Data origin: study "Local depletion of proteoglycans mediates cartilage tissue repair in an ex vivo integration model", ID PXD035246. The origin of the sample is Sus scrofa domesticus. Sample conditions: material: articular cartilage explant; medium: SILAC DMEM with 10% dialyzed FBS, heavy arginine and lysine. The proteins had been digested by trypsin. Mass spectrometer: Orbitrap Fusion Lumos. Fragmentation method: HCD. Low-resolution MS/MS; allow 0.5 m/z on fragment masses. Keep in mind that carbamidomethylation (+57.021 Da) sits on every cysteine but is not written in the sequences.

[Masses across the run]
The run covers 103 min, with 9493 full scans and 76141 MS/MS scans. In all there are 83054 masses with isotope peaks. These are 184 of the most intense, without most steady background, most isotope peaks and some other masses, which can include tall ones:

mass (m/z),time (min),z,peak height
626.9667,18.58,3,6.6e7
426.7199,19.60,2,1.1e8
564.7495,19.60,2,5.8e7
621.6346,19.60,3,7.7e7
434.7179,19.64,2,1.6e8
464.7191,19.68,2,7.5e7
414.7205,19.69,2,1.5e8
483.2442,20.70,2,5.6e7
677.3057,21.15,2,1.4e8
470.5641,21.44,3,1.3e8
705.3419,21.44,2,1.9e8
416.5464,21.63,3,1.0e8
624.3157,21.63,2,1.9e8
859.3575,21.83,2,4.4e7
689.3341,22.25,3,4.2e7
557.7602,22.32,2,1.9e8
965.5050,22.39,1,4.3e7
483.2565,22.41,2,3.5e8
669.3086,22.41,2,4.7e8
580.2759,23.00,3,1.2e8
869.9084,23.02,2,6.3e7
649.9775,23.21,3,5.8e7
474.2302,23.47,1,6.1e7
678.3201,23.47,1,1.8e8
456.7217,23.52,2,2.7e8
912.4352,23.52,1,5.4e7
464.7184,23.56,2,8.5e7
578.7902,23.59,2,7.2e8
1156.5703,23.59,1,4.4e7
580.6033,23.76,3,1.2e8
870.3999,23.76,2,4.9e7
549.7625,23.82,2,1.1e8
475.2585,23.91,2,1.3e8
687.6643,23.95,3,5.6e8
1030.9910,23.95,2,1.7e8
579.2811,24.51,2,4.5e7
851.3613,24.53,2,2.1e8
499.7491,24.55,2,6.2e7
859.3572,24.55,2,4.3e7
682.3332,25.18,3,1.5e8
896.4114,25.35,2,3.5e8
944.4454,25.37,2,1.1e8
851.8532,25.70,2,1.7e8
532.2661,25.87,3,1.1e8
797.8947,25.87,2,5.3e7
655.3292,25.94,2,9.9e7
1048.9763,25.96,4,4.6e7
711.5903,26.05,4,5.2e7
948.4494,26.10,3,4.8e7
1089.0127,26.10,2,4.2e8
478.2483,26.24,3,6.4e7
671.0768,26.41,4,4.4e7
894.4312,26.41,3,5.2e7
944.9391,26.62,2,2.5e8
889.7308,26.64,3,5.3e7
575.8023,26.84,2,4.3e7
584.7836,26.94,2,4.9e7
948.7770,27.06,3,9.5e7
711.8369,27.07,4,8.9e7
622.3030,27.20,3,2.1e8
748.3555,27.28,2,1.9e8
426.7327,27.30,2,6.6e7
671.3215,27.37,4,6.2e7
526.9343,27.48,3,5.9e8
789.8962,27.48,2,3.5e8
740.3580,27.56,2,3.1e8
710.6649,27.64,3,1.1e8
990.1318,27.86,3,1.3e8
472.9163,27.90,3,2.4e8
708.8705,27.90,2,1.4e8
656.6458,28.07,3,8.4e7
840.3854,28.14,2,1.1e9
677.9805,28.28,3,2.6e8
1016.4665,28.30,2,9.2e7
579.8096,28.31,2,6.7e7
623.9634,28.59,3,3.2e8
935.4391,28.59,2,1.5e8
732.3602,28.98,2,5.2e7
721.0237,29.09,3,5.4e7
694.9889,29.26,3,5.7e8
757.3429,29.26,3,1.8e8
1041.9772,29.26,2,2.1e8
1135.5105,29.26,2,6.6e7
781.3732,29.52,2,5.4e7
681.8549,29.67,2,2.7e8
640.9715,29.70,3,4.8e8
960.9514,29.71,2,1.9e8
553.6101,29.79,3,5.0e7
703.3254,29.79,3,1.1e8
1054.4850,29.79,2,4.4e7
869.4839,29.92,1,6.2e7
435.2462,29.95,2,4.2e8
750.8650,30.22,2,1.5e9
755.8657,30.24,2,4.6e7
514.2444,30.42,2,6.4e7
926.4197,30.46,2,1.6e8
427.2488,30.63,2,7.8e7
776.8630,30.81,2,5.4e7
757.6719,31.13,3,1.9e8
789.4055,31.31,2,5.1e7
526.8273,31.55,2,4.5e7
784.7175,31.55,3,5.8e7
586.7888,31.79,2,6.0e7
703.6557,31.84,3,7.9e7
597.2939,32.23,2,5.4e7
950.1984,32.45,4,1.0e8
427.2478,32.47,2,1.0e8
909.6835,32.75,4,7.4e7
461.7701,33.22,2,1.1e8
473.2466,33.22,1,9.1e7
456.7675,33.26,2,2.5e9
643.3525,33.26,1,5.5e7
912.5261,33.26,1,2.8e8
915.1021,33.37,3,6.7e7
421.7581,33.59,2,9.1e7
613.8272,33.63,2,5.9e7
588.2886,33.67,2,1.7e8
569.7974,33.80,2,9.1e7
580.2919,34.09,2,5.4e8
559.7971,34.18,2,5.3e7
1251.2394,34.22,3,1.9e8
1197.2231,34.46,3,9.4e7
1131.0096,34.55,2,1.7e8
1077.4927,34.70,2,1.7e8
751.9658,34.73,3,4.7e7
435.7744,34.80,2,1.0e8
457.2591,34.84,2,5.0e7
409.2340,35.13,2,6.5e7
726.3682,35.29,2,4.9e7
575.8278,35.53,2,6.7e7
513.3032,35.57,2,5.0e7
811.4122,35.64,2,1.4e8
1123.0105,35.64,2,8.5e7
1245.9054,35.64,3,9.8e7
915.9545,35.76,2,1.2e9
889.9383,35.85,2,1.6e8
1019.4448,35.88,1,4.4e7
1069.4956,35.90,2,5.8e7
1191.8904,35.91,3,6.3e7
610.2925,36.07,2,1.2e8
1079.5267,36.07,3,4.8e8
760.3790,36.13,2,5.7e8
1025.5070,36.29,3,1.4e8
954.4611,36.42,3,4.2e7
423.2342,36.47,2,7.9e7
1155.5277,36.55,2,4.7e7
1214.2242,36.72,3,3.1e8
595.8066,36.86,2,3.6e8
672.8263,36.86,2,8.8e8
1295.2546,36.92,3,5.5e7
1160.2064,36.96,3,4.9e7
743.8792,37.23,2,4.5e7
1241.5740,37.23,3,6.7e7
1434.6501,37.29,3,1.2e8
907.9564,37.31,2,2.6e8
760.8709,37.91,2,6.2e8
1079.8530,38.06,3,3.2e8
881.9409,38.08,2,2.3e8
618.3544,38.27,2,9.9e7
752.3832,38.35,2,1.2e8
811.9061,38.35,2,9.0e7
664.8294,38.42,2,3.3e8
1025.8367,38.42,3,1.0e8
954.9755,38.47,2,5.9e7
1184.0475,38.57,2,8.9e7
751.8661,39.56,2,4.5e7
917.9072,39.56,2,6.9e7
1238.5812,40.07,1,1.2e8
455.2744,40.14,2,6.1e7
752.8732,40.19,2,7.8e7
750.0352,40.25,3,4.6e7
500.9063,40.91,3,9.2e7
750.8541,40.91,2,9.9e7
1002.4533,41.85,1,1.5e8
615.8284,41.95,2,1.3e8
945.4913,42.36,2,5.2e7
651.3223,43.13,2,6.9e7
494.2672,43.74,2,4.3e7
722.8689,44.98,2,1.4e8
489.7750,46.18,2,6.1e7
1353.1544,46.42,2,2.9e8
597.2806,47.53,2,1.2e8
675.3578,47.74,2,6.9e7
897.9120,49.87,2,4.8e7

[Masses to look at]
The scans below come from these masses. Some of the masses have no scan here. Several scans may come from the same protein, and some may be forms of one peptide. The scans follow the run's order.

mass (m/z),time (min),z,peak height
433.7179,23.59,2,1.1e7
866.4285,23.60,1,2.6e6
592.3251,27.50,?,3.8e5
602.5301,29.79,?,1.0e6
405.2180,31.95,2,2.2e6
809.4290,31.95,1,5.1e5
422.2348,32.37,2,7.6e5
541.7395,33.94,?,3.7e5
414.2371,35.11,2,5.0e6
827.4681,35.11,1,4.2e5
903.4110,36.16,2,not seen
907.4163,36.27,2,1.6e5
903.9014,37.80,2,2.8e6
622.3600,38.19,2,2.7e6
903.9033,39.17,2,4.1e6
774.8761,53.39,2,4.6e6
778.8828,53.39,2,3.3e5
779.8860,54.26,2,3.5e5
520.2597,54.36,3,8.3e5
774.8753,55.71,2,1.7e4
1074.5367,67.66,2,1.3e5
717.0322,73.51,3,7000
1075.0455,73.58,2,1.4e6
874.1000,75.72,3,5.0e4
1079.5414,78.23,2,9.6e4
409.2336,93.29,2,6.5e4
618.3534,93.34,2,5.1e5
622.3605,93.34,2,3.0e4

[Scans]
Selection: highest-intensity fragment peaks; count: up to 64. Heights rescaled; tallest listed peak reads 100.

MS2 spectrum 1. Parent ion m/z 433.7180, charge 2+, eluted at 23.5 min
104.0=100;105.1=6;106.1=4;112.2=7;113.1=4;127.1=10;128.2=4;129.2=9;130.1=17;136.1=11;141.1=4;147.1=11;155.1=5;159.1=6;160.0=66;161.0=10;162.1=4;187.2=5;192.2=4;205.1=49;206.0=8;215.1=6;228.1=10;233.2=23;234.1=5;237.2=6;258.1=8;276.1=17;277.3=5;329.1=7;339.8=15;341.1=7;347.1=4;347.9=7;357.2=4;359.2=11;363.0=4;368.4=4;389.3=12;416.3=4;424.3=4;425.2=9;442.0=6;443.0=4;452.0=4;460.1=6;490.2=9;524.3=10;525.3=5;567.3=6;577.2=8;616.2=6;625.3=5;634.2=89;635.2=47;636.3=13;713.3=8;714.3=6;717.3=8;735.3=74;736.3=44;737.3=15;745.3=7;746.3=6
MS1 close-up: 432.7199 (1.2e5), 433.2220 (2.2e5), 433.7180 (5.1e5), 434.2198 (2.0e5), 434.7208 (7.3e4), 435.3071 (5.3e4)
Best hit: MTGSTLEK
Probability: 0.99
Source protein: Collagen alpha-1(IX) chain (COL9A1, A0A8D1PQ72)
Ion assignments:
y1 +K: 147.1
y2 +E: 276.1
y3 +L: 389.3
y4 +T: 490.2
y5 +S: 577.2
y6 +G: 634.2
y7 +T: 735.3
b2 +MT: 233.2
y1-H2O: 129.2
y1-NH3: 130.1
y2-H2O: 258.1
y6-H2O: 616.2
y7-H2O: 717.3
b2-H2O: 215.1
b5-H2O: 460.1
a2: 205.1
b4-H2O or y7-H2O^2: 359.2
y6+i: 635.2
y7+i: 736.3

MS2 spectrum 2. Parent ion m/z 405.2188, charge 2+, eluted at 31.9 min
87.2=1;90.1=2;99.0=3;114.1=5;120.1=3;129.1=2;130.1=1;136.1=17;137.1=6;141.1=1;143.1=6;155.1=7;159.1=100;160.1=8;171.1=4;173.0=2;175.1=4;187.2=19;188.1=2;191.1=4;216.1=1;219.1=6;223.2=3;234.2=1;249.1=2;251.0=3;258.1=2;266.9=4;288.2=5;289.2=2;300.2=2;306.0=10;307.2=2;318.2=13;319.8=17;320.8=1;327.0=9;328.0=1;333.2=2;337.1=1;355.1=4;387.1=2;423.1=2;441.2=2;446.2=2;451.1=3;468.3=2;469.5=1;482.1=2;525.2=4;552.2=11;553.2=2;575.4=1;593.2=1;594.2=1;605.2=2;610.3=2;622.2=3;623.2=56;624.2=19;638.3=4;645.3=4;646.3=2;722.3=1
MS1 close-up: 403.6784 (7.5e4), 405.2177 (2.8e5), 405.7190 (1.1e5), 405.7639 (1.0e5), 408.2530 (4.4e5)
Best hit: SVAFSYK(+8)
Probability: 0.98
Source protein: Collagen alpha-1(IX) chain (COL9A1, A0A8D1PQ72)
Ion assignments:
y1 +K(+8): 155.1
y2 +Y: 318.2
y4 +FS: 552.2
y5 +A: 623.2
b2 +SV: 187.2
b3 +A: 258.1
y2-H2O: 300.2
a2: 159.1
imm(F): 120.1
imm(Y): 136.1
y4+i: 553.2
y5+i: 624.2

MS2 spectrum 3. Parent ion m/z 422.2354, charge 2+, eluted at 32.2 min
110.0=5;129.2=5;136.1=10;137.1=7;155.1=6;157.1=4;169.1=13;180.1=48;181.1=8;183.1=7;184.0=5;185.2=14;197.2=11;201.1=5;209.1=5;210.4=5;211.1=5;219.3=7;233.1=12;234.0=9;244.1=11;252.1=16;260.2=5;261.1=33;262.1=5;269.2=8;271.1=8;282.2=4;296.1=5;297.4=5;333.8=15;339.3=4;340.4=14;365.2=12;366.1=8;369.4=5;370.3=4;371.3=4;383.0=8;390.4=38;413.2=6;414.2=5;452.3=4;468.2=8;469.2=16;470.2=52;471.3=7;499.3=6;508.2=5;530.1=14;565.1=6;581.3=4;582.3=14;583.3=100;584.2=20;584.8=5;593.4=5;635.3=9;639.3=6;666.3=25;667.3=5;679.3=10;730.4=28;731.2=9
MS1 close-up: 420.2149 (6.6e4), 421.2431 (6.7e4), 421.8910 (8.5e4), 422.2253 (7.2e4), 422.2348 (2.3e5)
Best hit: IM(ox)IGVER(+10)
Probability: 0.99
Source protein: Collagen alpha-1(IX) chain (COL9A1, A0A8D1PQ72)
Ion assignments:
y1 +R(+10): 185.2
y4 +GVE: 470.2
y5 +I: 583.3
y6 +M(ox): 730.4
b2 +IM(ox): 261.1
b5 +IGV: 530.1
y2-H2O: 296.1
y4-H2O: 452.3
a2: 233.1
y4+i: 471.3
y5+i: 584.2
y6+i: 731.2

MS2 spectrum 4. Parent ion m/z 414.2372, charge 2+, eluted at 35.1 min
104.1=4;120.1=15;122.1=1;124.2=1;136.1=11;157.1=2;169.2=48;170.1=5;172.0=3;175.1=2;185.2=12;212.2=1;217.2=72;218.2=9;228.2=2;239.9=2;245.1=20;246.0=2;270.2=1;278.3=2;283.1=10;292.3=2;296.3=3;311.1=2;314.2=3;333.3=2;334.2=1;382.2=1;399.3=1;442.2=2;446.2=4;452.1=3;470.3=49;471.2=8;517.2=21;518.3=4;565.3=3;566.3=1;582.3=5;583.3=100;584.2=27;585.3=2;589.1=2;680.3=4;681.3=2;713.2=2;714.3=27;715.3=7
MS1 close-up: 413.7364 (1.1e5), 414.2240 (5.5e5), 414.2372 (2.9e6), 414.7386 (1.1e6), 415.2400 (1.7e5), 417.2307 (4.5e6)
Against scan 3, the neutral mass is about 16.00 Da lighter. Shared peaks include scan 3's y1, y4 and y5. Moved by the same mass: scan 3's b2 to 245.1, y6 to 714.3.
Best hit: IMIGVER(+10)
Probability: 0.99
Source protein: Collagen alpha-1(IX) chain (COL9A1, A0A8D1PQ72)
Ion assignments:
y1 +R(+10): 185.2
y2 +E: 314.2
y4 +GV: 470.3
y5 +I: 583.3
y6 +M: 714.3
b2 +IM: 245.1
y2-H2O: 296.3
y4-H2O: 452.1
y5-H2O: 565.3
y5-H2O^2: 283.1
a2: 217.2
imm(M): 104.1
y4+i: 471.2
y5+i: 584.2
y6+i: 715.3

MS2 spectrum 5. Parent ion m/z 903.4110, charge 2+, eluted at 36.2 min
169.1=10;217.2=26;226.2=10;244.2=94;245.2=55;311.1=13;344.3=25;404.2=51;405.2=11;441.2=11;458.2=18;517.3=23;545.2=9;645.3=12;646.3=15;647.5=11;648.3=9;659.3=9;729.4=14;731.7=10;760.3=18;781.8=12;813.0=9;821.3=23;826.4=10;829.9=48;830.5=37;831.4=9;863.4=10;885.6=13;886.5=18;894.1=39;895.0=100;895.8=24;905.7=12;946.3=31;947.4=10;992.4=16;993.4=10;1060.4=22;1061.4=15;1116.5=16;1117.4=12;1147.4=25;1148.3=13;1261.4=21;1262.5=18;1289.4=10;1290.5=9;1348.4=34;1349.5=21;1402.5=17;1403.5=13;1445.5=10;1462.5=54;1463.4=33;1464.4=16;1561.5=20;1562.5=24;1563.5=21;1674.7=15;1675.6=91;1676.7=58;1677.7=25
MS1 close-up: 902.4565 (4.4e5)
Best hit: FPVNSNSNGENELCPK
Probability: 0.99
Source protein: Collagen alpha-1(IX) chain (COL9A1, A0A8D1PQ72)
Ion assignments:
y2 +PK: 244.2
y3 +C: 404.2
y4 +L: 517.3
y5 +E: 646.3
y6 +N: 760.3
y8 +GE: 946.3
y9 +N: 1060.4
y10 +S: 1147.4
y11 +N: 1261.4
y12 +S: 1348.4
y13 +N: 1462.5
y13^2: 731.7
y14 +V: 1561.5
y15^2 +P: 829.9
b3 +FPV: 344.3
b4 +N: 458.2
b5 +S: 545.2
b6 +N: 659.3
b12: 1289.4
b13 +L: 1402.5
b14 +C: 1562.5
y2-H2O: 226.2
y13-NH3: 1445.5
b4-NH3: 441.2
b7-NH3: 729.4
a2: 217.2
parent-H2O^2: 894.1
y3+i: 405.2
y8+i: 947.4
y9+i: 1061.4
y10+i: 1148.3
y11+i: 1262.5
b12+i: 1290.5
y12+i: 1349.5
b13+i: 1403.5
y13+i: 1463.4
b14+i: 1563.5

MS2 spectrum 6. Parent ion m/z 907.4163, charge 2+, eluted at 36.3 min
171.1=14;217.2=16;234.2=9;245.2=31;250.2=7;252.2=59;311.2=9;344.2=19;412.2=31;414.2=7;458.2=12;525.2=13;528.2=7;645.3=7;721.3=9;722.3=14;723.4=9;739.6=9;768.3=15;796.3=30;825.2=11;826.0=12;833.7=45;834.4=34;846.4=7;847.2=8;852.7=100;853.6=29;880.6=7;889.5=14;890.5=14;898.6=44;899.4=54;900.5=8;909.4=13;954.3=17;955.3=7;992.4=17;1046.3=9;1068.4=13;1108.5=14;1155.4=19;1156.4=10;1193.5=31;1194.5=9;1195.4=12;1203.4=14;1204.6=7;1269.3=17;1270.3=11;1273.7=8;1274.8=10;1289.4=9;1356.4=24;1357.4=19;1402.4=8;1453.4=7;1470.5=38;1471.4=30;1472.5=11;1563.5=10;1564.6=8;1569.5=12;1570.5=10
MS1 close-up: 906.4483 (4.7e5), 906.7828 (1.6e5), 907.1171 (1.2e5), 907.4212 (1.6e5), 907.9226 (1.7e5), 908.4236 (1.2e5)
Relative to scan 5, the neutral mass is about 8.01 Da heavier. The peaks in common include scan 5's b3, b4, b12 and b13. Shifted by that mass: scan 5's y2 to 252.2, y3 to 412.2, y4 to 525.2, y6 to 768.3, y8 to 954.3.
Best hit: FPVNSNSNGENELCPK(+8)
Probability: 0.99
Source protein: Collagen alpha-1(IX) chain (COL9A1, A0A8D1PQ72)
Ion assignments:
y2 +PK(+8): 252.2
y3 +C: 412.2
y4 +L: 525.2
y6 +NE: 768.3
y8 +GE: 954.3
y9 +N: 1068.4
y10 +S: 1155.4
y11 +N: 1269.3
y12 +S: 1356.4
y13 +N: 1470.5
y14 +V: 1569.5
y15^2 +P: 833.7
b2 +FP: 245.2
b3 +V: 344.2
b4 +N: 458.2
b10: 1046.3
b12 +NE: 1289.4
b13 +L: 1402.4
y2-H2O: 234.2
y13-NH3: 1453.4
b5-NH3: 528.2
a2: 217.2
parent-H2O^2: 898.6
y8+i: 955.3
y10+i: 1156.4
y11+i: 1270.3
y12+i: 1357.4
y13+i: 1471.4
y14+i: 1570.5

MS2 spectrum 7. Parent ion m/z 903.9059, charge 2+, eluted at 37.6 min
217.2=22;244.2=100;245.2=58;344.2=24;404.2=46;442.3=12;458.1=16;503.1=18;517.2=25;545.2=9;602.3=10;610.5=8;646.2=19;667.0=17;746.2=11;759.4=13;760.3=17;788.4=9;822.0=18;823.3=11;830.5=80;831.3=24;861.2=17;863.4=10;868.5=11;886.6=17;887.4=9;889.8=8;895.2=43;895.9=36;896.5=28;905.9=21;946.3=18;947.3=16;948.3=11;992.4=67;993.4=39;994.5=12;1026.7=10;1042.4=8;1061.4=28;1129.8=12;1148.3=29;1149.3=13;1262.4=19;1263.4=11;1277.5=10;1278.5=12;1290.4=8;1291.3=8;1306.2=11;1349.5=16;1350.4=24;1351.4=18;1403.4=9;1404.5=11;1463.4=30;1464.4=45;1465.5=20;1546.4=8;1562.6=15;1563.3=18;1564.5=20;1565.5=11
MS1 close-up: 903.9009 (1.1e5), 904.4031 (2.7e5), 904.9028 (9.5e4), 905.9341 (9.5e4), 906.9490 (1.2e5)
Against scan 5, the neutral mass is about 0.99 Da heavier. Shared peaks include scan 5's b4, b5, y2, y3, y4, y5, y6 and y8.
Best hit: FPVNSNSN(deam)GENELCPK
Probability: 0.95
Source protein: Collagen alpha-1(IX) chain (COL9A1, A0A8D1PQ72)
Ion assignments:
y2 +PK: 244.2
y3 +C: 404.2
y4 +L: 517.2
y5 +E: 646.2
y6 +N: 760.3
y8 +GE: 946.3
y9 +N(deam): 1061.4
y10 +S: 1148.3
y11 +N: 1262.4
y12 +S: 1349.5
y13 +N: 1463.4
y14 +V: 1562.6
y15^2 +P: 830.5
b3 +FPV: 344.2
b4 +N: 458.1
b5 +S: 545.2
b7 +NS: 746.2
b8 +N(deam): 861.2
b12: 1290.4
b13 +L: 1403.4
b14-NH3: 1546.4
a2: 217.2
parent-H2O^2: 895.2
parent-NH3^2: 895.9
y10+i: 1149.3
y11+i: 1263.4
b12+i: 1291.3

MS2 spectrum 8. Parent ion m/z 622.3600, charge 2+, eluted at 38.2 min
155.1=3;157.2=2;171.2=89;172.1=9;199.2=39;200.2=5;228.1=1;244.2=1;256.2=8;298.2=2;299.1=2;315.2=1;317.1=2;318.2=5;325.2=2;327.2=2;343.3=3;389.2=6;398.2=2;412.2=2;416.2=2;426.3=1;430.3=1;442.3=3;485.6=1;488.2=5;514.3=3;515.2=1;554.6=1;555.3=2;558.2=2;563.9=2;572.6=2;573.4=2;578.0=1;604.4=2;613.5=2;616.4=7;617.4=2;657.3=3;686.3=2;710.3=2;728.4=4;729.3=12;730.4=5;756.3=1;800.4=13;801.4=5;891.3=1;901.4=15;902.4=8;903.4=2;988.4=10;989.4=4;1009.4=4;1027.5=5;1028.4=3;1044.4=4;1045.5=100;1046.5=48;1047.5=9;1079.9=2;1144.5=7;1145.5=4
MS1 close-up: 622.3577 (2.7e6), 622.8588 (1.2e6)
Best hit: VVGSTALQVAYK(+8)
Probability: 0.99
Source protein: Collagen alpha-1(IX) chain (COL9A1, A0A8D1PQ72)
Ion assignments:
y1 +K(+8): 155.1
y2 +Y: 318.2
y3 +A: 389.2
y4 +V: 488.2
y5 +Q: 616.4
y6 +L: 729.3
y7 +A: 800.4
y8 +T: 901.4
y9 +S: 988.4
y10 +G: 1045.5
y11 +V: 1144.5
b2 +VV: 199.2
b3 +G: 256.2
b4 +S: 343.3
y10-H2O: 1027.5
a2: 171.2
a5: 416.2
a8: 728.4
parent-H2O^2: 613.5
y5+i: 617.4
y6+i: 730.4
y7+i: 801.4
y8+i: 902.4
y9+i: 989.4
y10-H2O+i: 1028.4
y10+i: 1046.5
y11+i: 1145.5

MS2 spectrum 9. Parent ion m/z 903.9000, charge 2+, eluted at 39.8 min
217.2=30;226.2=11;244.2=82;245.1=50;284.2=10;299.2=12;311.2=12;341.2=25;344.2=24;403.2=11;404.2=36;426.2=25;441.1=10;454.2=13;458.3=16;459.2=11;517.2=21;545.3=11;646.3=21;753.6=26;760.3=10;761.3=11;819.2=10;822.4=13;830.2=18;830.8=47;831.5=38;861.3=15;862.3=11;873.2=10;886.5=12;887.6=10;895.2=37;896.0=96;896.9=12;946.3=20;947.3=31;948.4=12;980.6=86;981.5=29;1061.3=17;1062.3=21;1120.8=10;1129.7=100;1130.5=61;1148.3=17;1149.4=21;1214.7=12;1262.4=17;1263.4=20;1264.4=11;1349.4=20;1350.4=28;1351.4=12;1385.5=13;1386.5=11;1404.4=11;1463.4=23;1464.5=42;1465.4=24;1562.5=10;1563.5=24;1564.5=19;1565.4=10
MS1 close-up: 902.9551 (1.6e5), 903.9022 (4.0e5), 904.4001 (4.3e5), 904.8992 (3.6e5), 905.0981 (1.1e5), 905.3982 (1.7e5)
The same precursor as scan 7, but 2 min later. The peaks in common include that scan's y5, y6, y8, y9, y10, y11, y12 and y15^2.
Best hit: FPVNSNSN(deam)GENELCPK
Probability: 0.75
Alternative assignments: FPVNSNSNGEN(deam)ELCPK (0.20)
The peaks do not settle the modification site.
Source protein: Collagen alpha-1(IX) chain (COL9A1, A0A8D1PQ72)
Ion assignments (first sequence):
y2 +PK: 244.2
y3 +C: 404.2
y4 +L: 517.2
y5 +E: 646.3
y6 +N: 760.3
y8 +GE: 946.3
y9 +N(deam): 1061.3
y10 +S: 1148.3
y11 +N: 1262.4
y12 +S: 1349.4
y15^2 +PVN: 830.8
b3 +FPV: 344.2
b4 +N: 458.3
b5 +S: 545.3
b8 +NSN(deam): 861.3
b14: 1563.5
y2-H2O: 226.2
b4-NH3: 441.1
a2: 217.2
parent-H2O^2: 895.2
b14+i: 1564.5

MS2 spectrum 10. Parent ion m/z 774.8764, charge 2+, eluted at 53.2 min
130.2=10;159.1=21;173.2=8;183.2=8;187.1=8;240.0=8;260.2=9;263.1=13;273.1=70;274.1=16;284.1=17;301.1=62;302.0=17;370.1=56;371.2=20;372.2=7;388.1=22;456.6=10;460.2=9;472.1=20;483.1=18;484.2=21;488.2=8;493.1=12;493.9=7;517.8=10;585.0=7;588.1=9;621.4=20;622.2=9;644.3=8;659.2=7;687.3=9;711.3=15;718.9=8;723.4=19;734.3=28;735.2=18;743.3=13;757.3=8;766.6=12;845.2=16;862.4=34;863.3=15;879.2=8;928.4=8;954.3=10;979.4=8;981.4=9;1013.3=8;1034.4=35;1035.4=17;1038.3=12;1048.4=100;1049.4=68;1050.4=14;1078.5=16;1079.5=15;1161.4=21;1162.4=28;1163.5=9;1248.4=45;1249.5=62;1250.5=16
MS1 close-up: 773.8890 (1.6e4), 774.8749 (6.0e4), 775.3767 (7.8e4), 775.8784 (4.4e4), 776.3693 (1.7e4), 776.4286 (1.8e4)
Best hit: NWSIWQIQDSSGK
Probability: 0.99
Source protein: Collagen alpha-1(IX) chain (COL9A1, A0A8D1PQ72)
Ion assignments:
y5: 493.1
y6 +Q: 621.4
y7 +I: 734.3
y8 +Q: 862.4
y9 +W: 1048.4
y10 +I: 1161.4
y11 +S: 1248.4
b2 +NW: 301.1
b3 +S: 388.1
b5 +IW: 687.3
b7 +QI: 928.4
y2-NH3: 187.1
b2-NH3: 284.1
b3-H2O: 370.1
b4-H2O: 483.1
b4-NH3: 484.2
b8-H2O: 1038.3
a2: 273.1
a5: 659.2
imm(W): 159.1
y6+i: 622.2
y8+i: 863.3
y9+i: 1049.4

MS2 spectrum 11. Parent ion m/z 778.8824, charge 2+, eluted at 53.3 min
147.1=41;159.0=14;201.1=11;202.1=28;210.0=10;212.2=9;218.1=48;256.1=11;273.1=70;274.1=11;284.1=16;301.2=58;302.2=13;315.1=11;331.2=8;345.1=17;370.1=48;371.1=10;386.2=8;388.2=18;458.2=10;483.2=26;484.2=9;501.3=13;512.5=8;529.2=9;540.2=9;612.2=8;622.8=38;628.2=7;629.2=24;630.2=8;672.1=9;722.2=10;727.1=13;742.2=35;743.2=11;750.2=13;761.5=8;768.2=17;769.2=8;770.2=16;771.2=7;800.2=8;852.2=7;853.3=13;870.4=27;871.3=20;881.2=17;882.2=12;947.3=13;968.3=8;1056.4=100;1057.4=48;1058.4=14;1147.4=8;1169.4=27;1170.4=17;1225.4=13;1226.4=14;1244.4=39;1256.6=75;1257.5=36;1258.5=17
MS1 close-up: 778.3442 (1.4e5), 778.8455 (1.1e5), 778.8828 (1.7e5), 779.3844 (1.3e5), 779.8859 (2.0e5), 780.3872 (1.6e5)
Against scan 10, the neutral mass is about 8.01 Da heavier. The peaks in common include scan 10's b2 and b3. Shifted by that mass: that scan's y6 to 629.2, y7 to 742.2, y8 to 870.4, y9 to 1056.4, y10 to 1169.4.
Best hit: NWSIWQIQDSSGK(+8)
Probability: 0.99
Source protein: Collagen alpha-1(IX) chain (COL9A1, A0A8D1PQ72)
Ion assignments:
y2 +GK(+8): 212.2
y4 +SS: 386.2
y6 +QD: 629.2
y6^2: 315.1
y7 +I: 742.2
y8 +Q: 870.4
y9 +W: 1056.4
y10 +I: 1169.4
y11 +S: 1256.6
b2 +NW: 301.2
b3 +S: 388.2
y6-NH3: 612.2
y8-H2O: 852.2
y8-NH3: 853.3
b2-NH3: 284.1
b3-H2O: 370.1
a2: 273.1
b4-H2O or y5-H2O: 483.2
y5 or b4: 501.3
imm(W): 159.0
y6+i: 630.2
y7+i: 743.2
y8+i: 871.3
y9+i: 1057.4
y10+i: 1170.4
y11+i: 1257.5

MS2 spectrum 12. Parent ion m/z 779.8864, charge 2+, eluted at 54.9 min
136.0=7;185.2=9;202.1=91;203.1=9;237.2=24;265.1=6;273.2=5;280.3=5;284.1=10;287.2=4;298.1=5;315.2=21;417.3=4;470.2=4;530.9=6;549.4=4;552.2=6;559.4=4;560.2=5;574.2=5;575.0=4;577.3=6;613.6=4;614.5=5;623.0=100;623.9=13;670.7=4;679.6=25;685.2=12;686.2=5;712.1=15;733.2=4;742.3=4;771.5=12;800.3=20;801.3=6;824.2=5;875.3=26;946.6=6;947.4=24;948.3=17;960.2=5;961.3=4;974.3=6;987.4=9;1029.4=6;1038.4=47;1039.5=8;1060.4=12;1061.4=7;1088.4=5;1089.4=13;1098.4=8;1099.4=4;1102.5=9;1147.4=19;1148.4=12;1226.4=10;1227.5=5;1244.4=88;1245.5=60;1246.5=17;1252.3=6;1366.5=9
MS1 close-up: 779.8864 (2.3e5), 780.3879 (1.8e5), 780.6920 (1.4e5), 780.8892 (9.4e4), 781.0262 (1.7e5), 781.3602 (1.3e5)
Best hit: SNLPSLFDSQWHK
Probability: 0.99
Source protein: Collagen alpha-1(IX) chain (COL9A1, A0A8D1PQ72)
Ion assignments:
y2 +HK: 284.1
y3 +W: 470.2
y5 +SQ: 685.2
y6 +D: 800.3
y7 +F: 947.4
y8 +L: 1060.4
y8^2: 530.9
y9 +S: 1147.4
y9^2: 574.2
y10 +P: 1244.4
y10^2: 623.0
y11^2 +L: 679.6
b2 +SN: 202.1
b3 +L: 315.2
b10: 1089.4
b3-NH3: 298.1
b7-NH3: 742.3
a3: 287.2
y5+i: 686.2
y6+i: 801.3
y7+i: 948.3
y8+i: 1061.4
y9+i: 1148.4
y10+i: 1245.5

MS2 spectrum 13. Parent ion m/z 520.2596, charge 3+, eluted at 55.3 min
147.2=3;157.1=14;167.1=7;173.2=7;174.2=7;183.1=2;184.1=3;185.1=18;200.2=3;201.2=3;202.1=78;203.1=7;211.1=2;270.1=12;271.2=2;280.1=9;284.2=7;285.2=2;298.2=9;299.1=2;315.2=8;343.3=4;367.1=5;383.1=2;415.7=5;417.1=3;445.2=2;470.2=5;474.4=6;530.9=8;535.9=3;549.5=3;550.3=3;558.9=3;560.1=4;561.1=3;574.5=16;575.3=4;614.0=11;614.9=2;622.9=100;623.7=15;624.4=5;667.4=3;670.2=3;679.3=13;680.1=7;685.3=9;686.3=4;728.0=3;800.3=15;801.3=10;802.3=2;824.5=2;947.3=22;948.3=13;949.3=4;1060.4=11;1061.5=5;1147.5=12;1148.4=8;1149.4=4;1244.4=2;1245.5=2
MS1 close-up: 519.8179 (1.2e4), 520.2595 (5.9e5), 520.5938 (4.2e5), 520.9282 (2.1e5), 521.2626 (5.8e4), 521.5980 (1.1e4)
Same neutral mass as scan 12, in a different charge state and at about the same time. Shared peaks include that scan's y6, y7, y8, y9, y9^2, y10, y10^2 and y11^2.
Best hit: SNLPSLFDSQWHK
Probability: 0.99
Source protein: Collagen alpha-1(IX) chain (COL9A1, A0A8D1PQ72)
Ion assignments:
y1 +K: 147.2
y2 +H: 284.2
y3 +W: 470.2
y5 +SQ: 685.3
y6 +D: 800.3
y7 +F: 947.3
y7^2: 474.4
y8 +L: 1060.4
y9 +S: 1147.5
y9^2: 574.5
y10 +P: 1244.4
y10^2: 622.9
y11^2 +L: 679.3
b2 +SN: 202.1
b3 +L: 315.2
y10-H2O^2: 614.0
y11-H2O^2: 670.2
y5+i: 686.3
y6+i: 801.3
y7+i: 948.3
y8+i: 1061.5
y9+i: 1148.4
y10+i: 1245.5

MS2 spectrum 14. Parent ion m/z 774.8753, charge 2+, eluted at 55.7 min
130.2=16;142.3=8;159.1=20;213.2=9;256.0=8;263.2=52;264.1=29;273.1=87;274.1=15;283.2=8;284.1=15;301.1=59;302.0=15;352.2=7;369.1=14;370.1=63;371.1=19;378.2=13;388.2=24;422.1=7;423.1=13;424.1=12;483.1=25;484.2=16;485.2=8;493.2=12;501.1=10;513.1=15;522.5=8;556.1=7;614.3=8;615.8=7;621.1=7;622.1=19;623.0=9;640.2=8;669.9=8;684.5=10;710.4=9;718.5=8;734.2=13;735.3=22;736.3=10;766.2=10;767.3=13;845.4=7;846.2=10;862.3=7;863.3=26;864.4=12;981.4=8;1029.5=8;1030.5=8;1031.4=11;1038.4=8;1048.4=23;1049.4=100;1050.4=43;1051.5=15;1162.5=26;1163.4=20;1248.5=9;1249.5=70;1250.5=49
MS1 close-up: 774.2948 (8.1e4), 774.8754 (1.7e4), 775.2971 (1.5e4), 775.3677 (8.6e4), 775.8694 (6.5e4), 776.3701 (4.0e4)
Same precursor as scan 10, but 2 min later. The peaks in common include that scan's b2, b3, y5, y6, y7, y8, y9 and y11.
Best hit: NWSIWQIQDSSGK
Probability: 0.99
Source protein: Collagen alpha-1(IX) chain (COL9A1, A0A8D1PQ72)
Ion assignments:
y4: 378.2
y5 +D: 493.2
y6 +Q: 621.1
y7 +I: 734.2
y8 +Q: 862.3
y9 +W: 1048.4
y11 +SI: 1248.5
b2 +NW: 301.1
b3 +S: 388.2
b4 +I: 501.1
y8-NH3: 845.4
y9-NH3: 1031.4
y11-H2O^2: 615.8
b2-H2O: 283.2
b2-NH3: 284.1
b3-H2O: 370.1
b4-H2O: 483.1
b8-H2O: 1038.4
a2: 273.1
imm(W): 159.1

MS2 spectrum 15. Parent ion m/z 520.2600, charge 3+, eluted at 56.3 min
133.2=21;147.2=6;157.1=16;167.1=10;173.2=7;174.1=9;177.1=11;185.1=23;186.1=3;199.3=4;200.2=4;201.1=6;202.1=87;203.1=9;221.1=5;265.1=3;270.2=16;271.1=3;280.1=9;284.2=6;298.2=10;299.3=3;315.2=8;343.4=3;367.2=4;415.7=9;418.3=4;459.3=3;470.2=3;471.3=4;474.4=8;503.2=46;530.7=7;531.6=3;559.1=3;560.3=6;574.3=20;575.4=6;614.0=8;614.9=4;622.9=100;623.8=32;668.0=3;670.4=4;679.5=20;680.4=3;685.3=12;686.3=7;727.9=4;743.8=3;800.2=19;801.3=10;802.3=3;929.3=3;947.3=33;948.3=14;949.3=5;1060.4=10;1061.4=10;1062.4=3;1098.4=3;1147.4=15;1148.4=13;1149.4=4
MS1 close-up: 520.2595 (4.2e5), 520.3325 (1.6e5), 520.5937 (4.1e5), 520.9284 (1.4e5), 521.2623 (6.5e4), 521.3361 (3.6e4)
The same neutral mass as scan 12, at another charge. The peaks in common include that scan's y6, y7, y8, y8^2, y9, y9^2, y10^2 and y11^2.
Best hit: SNLPSLFDSQWHK
Probability: 0.99
Source protein: Collagen alpha-1(IX) chain (COL9A1, A0A8D1PQ72)
Ion assignments:
y2 +HK: 284.2
y3 +W: 470.2
y5 +SQ: 685.3
y6 +D: 800.2
y7 +F: 947.3
y7^2: 474.4
y8 +L: 1060.4
y8^2: 530.7
y9 +S: 1147.4
y9^2: 574.3
y10^2 +P: 622.9
y10^3: 415.7
y11^2 +L: 679.5
b2 +SN: 202.1
y7-H2O: 929.3
y5+i: 686.3
y6+i: 801.3
y7+i: 948.3
y9+i: 1148.4

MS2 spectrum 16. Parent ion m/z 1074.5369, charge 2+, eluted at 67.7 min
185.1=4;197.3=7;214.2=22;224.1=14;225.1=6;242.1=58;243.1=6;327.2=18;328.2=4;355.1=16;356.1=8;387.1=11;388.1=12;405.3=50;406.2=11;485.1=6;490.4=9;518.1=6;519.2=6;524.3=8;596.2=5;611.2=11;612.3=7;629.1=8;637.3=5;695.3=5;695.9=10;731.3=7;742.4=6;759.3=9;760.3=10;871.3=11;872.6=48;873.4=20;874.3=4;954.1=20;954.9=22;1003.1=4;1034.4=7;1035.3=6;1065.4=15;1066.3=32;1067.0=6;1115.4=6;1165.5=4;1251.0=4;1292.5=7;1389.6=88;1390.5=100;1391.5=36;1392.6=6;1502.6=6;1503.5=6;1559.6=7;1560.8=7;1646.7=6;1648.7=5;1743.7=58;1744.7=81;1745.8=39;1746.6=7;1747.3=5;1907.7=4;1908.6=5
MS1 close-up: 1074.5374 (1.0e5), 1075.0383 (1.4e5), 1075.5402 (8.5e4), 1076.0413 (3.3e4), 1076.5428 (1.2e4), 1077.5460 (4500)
Best hit: QLYPSGLPEEYSFLTTFR
Probability: 0.99
Source protein: Collagen alpha-1(IX) chain (COL9A1, A0A8D1PQ72)
Ion assignments:
y4: 524.3
y5 +L: 637.3
y7 +SF: 871.3
y8 +Y: 1034.4
y10 +EE: 1292.5
y11 +P: 1389.6
y11^2: 695.3
y12 +L: 1502.6
y13 +G: 1559.6
y14 +S: 1646.7
y15 +P: 1743.7
y15^2: 872.6
y16^2 +Y: 954.1
b2 +QL: 242.1
b3 +Y: 405.3
b7: 759.3
b2-H2O: 224.1
b3-H2O: 387.1
b3-NH3: 388.1
b4-NH3: 485.1
b6-NH3: 629.1
b7-NH3: 742.4
a2: 214.2
a7: 731.3
parent-H2O^2: 1065.4
parent-NH3^2: 1066.3
b3+i: 406.2
y8+i: 1035.3
y12+i: 1503.5
y13+i: 1560.8

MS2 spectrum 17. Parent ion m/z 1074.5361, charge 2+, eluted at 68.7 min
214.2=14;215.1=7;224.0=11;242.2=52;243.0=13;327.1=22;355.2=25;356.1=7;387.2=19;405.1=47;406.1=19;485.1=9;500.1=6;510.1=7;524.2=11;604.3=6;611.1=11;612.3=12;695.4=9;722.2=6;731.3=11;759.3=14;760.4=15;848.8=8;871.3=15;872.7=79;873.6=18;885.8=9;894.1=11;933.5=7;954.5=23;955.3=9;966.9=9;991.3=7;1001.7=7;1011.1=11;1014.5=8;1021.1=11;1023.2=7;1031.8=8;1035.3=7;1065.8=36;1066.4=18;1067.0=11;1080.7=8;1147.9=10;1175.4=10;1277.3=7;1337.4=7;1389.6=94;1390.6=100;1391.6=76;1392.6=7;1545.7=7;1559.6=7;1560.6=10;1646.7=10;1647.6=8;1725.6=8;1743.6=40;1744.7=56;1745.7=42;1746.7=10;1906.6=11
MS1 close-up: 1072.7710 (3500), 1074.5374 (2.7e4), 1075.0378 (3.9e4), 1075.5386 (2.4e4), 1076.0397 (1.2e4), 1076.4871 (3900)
Same precursor as scan 16. Recurring here: that scan's y4, y7, y11, y11^2, y13, y14, y15 and y15^2.
Best hit: QLYPSGLPEEYSFLTTFR
Probability: 0.90
Source protein: Collagen alpha-1(IX) chain (COL9A1, A0A8D1PQ72)
Ion assignments:
y4: 524.2
y7 +SFL: 871.3
y11: 1389.6
y11^2: 695.4
y13 +GL: 1559.6
y14 +S: 1646.7
y15 +P: 1743.6
y15^2: 872.7
y16 +Y: 1906.6
b2 +QL: 242.2
b3 +Y: 405.1
b7: 759.3
b11: 1277.3
b15: 1725.6
y17-H2O^2: 1001.7
b2-H2O: 224.0
b3-H2O: 387.2
b4-NH3: 485.1
a2: 214.2
a7: 731.3
parent-H2O^2: 1065.8
parent-NH3^2: 1066.4
y11+i: 1390.6
y14+i: 1647.6

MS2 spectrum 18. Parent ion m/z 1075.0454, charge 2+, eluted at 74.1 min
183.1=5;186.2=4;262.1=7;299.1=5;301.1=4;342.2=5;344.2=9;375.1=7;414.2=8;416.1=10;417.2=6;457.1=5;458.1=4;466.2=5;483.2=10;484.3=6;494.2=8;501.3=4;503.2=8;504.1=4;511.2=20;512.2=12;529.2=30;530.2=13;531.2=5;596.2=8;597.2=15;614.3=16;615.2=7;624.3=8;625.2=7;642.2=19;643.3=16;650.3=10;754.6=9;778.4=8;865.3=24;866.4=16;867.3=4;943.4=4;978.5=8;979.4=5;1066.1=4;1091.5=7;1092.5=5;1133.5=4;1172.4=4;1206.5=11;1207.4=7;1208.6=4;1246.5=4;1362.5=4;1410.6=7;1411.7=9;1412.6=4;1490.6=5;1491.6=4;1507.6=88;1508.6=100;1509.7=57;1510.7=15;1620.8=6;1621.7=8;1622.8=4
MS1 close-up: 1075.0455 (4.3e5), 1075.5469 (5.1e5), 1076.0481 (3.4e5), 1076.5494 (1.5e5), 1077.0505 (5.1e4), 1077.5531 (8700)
Best hit: IGQDDLPGFDLISQFQIDK
Probability: 0.99
Source protein: Collagen alpha-1(IX) chain (COL9A1, A0A8D1PQ72)
Ion assignments:
y2 +DK: 262.1
y3 +I: 375.1
y4 +Q: 503.2
y5 +F: 650.3
y7 +SQ: 865.3
y8 +I: 978.5
y9 +L: 1091.5
y10 +D: 1206.5
y12 +GF: 1410.6
y13 +P: 1507.6
y13^2: 754.6
y14 +L: 1620.8
b3 +IGQ: 299.1
b4 +D: 414.2
b5 +D: 529.2
b6 +L: 642.2
b9 +PGF: 943.4
y13-NH3: 1490.6
b5-H2O: 511.2
b6-H2O: 624.3
a5: 501.3
a6: 614.3
parent-H2O^2: 1066.1
y4+i: 504.1
b5+i: 530.2
y7+i: 866.4
y8+i: 979.4
y9+i: 1092.5
y10+i: 1207.4
y13-NH3+i: 1491.6
y13+i: 1508.6

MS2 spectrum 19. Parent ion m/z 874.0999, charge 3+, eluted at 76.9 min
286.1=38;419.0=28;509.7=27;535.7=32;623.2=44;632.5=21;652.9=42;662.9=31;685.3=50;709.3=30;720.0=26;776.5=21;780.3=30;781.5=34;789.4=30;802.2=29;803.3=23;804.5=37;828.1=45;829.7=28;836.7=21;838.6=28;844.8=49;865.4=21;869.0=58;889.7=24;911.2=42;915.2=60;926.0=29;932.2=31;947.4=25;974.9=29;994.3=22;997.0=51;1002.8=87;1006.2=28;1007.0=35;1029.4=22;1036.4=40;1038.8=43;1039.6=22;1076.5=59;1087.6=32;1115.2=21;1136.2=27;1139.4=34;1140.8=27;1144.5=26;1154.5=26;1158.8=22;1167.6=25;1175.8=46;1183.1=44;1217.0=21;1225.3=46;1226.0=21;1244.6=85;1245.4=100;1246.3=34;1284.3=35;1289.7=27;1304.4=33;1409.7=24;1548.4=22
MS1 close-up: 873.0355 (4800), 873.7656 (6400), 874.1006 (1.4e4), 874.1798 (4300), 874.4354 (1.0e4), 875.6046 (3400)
Best hit: GLDGSLQTAAFSNLPSLFDSQWHK at M+1
Probability: 0.90
Source protein: Collagen alpha-1(IX) chain (COL9A1, A0A8D1PQ72)
Ion assignments:
y5: 685.3
y7 +FD: 947.4
y10 +PSL: 1244.6
y17^2: 974.9
y18^2 +Q: 1038.8
y20^2 +SL: 1139.4
y21^2 +G: 1167.6
y22^2 +D: 1225.3
b3 +GLD: 286.1
b17^2: 836.7
b17-H2O^2: 828.1
b20-H2O^2: 1002.8
b16^2 or y13^2: 780.3

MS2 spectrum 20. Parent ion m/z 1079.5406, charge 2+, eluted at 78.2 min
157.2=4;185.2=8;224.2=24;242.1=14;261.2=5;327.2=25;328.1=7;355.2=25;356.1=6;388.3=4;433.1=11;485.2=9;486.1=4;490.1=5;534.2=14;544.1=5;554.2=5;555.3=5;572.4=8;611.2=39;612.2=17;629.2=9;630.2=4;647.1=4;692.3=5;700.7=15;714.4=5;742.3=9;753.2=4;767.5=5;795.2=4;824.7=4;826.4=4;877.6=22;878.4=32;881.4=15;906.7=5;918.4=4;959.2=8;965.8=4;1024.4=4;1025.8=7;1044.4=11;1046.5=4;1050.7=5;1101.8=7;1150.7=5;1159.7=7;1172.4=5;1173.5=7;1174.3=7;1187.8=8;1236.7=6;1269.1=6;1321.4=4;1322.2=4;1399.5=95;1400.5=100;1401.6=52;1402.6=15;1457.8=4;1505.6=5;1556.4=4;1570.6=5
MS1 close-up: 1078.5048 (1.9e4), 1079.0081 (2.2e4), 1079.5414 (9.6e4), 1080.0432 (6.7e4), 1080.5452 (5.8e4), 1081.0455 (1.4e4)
Relative to scan 16, this peptide measures about 10.01 Da heavier. Recurring here: scan 16's b2. Moved by the same mass, divided by the ion's charge: scan 16's y4 to 534.2, y7 to 881.4, y8 to 1044.4, y11 to 1399.5, y11^2 to 700.7.
Best hit: QLYPSGLPEEYSFLTTFR(+10)
Probability: 0.99
Source protein: Collagen alpha-1(IX) chain (COL9A1, A0A8D1PQ72)
Ion assignments:
y1 +R(+10): 185.2
y3 +TF: 433.1
y4 +T: 534.2
y7 +SFL: 881.4
y8 +Y: 1044.4
y9 +E: 1173.5
y11 +PE: 1399.5
y11^2: 700.7
y15^2: 877.6
b2 +QL: 242.1
b4-NH3: 485.2
b6-NH3: 629.2
b7-NH3: 742.3
b4-NH3+i: 486.1
y11+i: 1400.5

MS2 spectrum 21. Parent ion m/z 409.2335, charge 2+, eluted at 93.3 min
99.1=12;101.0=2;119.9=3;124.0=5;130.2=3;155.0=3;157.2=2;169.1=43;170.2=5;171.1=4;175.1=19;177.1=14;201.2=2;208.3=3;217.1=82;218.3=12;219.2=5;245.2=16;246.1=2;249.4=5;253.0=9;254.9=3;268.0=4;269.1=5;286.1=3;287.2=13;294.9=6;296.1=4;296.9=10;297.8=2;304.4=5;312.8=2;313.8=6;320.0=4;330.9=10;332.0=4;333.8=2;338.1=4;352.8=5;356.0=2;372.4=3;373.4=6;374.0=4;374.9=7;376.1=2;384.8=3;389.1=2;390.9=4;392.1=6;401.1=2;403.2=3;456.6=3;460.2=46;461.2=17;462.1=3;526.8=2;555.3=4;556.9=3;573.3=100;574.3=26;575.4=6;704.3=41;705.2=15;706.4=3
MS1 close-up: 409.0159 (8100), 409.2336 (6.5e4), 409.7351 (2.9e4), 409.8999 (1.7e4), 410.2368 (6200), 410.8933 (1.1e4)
Compared with scan 4, this peptide measures about 10.01 Da lighter. The peaks in common include scan 4's b2. Moved by the same mass: scan 4's y1 to 175.1, y4 to 460.2, y5 to 573.3, y6 to 704.3.
Best hit: IMIGVER
Probability: 0.99
Source protein: Collagen alpha-1(IX) chain (COL9A1, A0A8D1PQ72)
Ion assignments:
y1 +R: 175.1
y3 +VE: 403.2
y4 +G: 460.2
y5 +I: 573.3
y6 +M: 704.3
b2 +IM: 245.2
y2-H2O: 286.1
y5-H2O: 555.3
a2: 217.1
y5^2 or y2-NH3: 287.2
y4+i: 461.2
y5+i: 574.3
y6+i: 705.2

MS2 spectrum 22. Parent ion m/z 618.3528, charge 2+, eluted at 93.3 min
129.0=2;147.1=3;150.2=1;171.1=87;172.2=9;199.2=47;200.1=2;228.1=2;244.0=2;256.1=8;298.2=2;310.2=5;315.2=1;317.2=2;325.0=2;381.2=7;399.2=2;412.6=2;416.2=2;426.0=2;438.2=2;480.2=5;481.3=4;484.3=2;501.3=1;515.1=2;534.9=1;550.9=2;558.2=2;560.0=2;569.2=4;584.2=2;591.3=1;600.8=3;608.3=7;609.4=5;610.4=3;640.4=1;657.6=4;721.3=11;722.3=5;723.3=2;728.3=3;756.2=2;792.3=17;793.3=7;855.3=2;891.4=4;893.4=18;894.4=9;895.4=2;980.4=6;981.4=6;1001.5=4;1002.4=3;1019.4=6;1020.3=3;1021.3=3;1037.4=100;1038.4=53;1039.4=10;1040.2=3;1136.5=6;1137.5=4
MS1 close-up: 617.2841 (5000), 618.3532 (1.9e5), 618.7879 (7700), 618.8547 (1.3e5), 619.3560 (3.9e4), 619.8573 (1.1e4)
Relative to scan 8, the neutral mass is about 8.01 Da lighter. Recurring here: that scan's b2 and b3. Moved by the same mass: that scan's y1 to 147.1, y2 to 310.2, y3 to 381.2, y4 to 480.2, y5 to 608.3.
Best hit: VVGSTALQVAYK
Probability: 0.99
Source protein: Collagen alpha-1(IX) chain (COL9A1, A0A8D1PQ72)
Ion assignments:
y1 +K: 147.1
y2 +Y: 310.2
y3 +A: 381.2
y4 +V: 480.2
y5 +Q: 608.3
y6 +L: 721.3
y7 +A: 792.3
y8 +T: 893.4
y9 +S: 980.4
y10 +G: 1037.4
y11 +V: 1136.5
b2 +VV: 199.2
b3 +G: 256.1
y10-H2O: 1019.4
b5-H2O: 426.0
a2: 171.1
a8: 728.3
y6+i: 722.3
y7+i: 793.3
y8+i: 894.4
y10-H2O+i: 1020.3
y10+i: 1038.4
y11+i: 1137.5

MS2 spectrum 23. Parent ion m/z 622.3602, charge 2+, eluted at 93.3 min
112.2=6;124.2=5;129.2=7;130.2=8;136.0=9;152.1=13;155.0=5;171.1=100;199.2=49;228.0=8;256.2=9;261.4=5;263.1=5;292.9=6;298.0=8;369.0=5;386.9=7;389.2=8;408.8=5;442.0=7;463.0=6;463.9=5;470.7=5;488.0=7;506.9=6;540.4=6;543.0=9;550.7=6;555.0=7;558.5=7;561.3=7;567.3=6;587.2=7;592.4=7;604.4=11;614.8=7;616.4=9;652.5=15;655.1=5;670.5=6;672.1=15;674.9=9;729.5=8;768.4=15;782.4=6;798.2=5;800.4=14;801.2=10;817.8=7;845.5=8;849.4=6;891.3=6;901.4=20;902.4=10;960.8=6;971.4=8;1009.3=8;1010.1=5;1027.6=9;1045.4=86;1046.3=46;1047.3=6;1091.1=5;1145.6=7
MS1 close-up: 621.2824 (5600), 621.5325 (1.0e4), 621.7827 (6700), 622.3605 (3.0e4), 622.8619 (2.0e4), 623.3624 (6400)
Same precursor as scan 8, but 55 min later. Shared peaks include scan 8's b3, y1, y3, y5, y6, y7, y8 and y10.
Best hit: VVGSTALQVAYK(+8)
Probability: 0.99
Source protein: Collagen alpha-1(IX) chain (COL9A1, A0A8D1PQ72)
Ion assignments:
y1 +K(+8): 155.0
y3 +AY: 389.2
y5 +QV: 616.4
y6 +L: 729.5
y7 +A: 800.4
y8 +T: 901.4
y10 +GS: 1045.4
b2 +VV: 199.2
b3 +G: 256.2
y10-H2O: 1027.6
a2: 171.1
imm(Y): 136.0
y8+i: 902.4
y10+i: 1046.3

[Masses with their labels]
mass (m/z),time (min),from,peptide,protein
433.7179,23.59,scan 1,MTGSTLEK,COL9A1
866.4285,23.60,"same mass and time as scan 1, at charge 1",MTGSTLEK,COL9A1
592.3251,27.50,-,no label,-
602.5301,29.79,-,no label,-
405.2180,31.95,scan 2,SVAFSYK(+8),COL9A1
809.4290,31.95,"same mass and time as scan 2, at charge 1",SVAFSYK(+8),COL9A1
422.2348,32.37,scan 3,IM(ox)IGVER(+10),COL9A1
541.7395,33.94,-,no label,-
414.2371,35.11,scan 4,IMIGVER(+10),COL9A1
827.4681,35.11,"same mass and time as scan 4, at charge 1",IMIGVER(+10),COL9A1
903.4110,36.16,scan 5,FPVNSNSNGENELCPK,COL9A1
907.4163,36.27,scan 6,FPVNSNSNGENELCPK(+8),COL9A1
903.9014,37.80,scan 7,FPVNSNSN(deam)GENELCPK,COL9A1
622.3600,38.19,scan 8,VVGSTALQVAYK(+8),COL9A1
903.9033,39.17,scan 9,FPVNSNSN(deam)GENELCPK (site uncertain),COL9A1
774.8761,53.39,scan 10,NWSIWQIQDSSGK,COL9A1
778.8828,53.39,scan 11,NWSIWQIQDSSGK(+8),COL9A1
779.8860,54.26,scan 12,SNLPSLFDSQWHK,COL9A1
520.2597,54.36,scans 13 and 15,SNLPSLFDSQWHK,COL9A1
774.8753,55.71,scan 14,NWSIWQIQDSSGK,COL9A1
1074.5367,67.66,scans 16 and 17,QLYPSGLPEEYSFLTTFR,COL9A1
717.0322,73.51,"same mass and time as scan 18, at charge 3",IGQDDLPGFDLISQFQIDK,COL9A1
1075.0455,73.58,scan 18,IGQDDLPGFDLISQFQIDK,COL9A1
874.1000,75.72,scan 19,GLDGSLQTAAFSNLPSLFDSQWHK at M+1,COL9A1
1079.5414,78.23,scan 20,QLYPSGLPEEYSFLTTFR(+10),COL9A1
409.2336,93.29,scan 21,IMIGVER,COL9A1
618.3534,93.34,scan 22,VVGSTALQVAYK,COL9A1
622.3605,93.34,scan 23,VVGSTALQVAYK(+8),COL9A1

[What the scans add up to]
- Scans 1, 2, 3, 4, 5, 6, 7, 8, 9, 10, 11, 12, 13, 14, 15, 16, 17, 18, 19, 20, 21, 22 and 23: 10 peptides of Collagen alpha-1(IX) chain (COL9A1, A0A8D1PQ72). These scans cover residues 31-46, 49-67, 77-88, 101-139 and 152-189 of its 922 residues.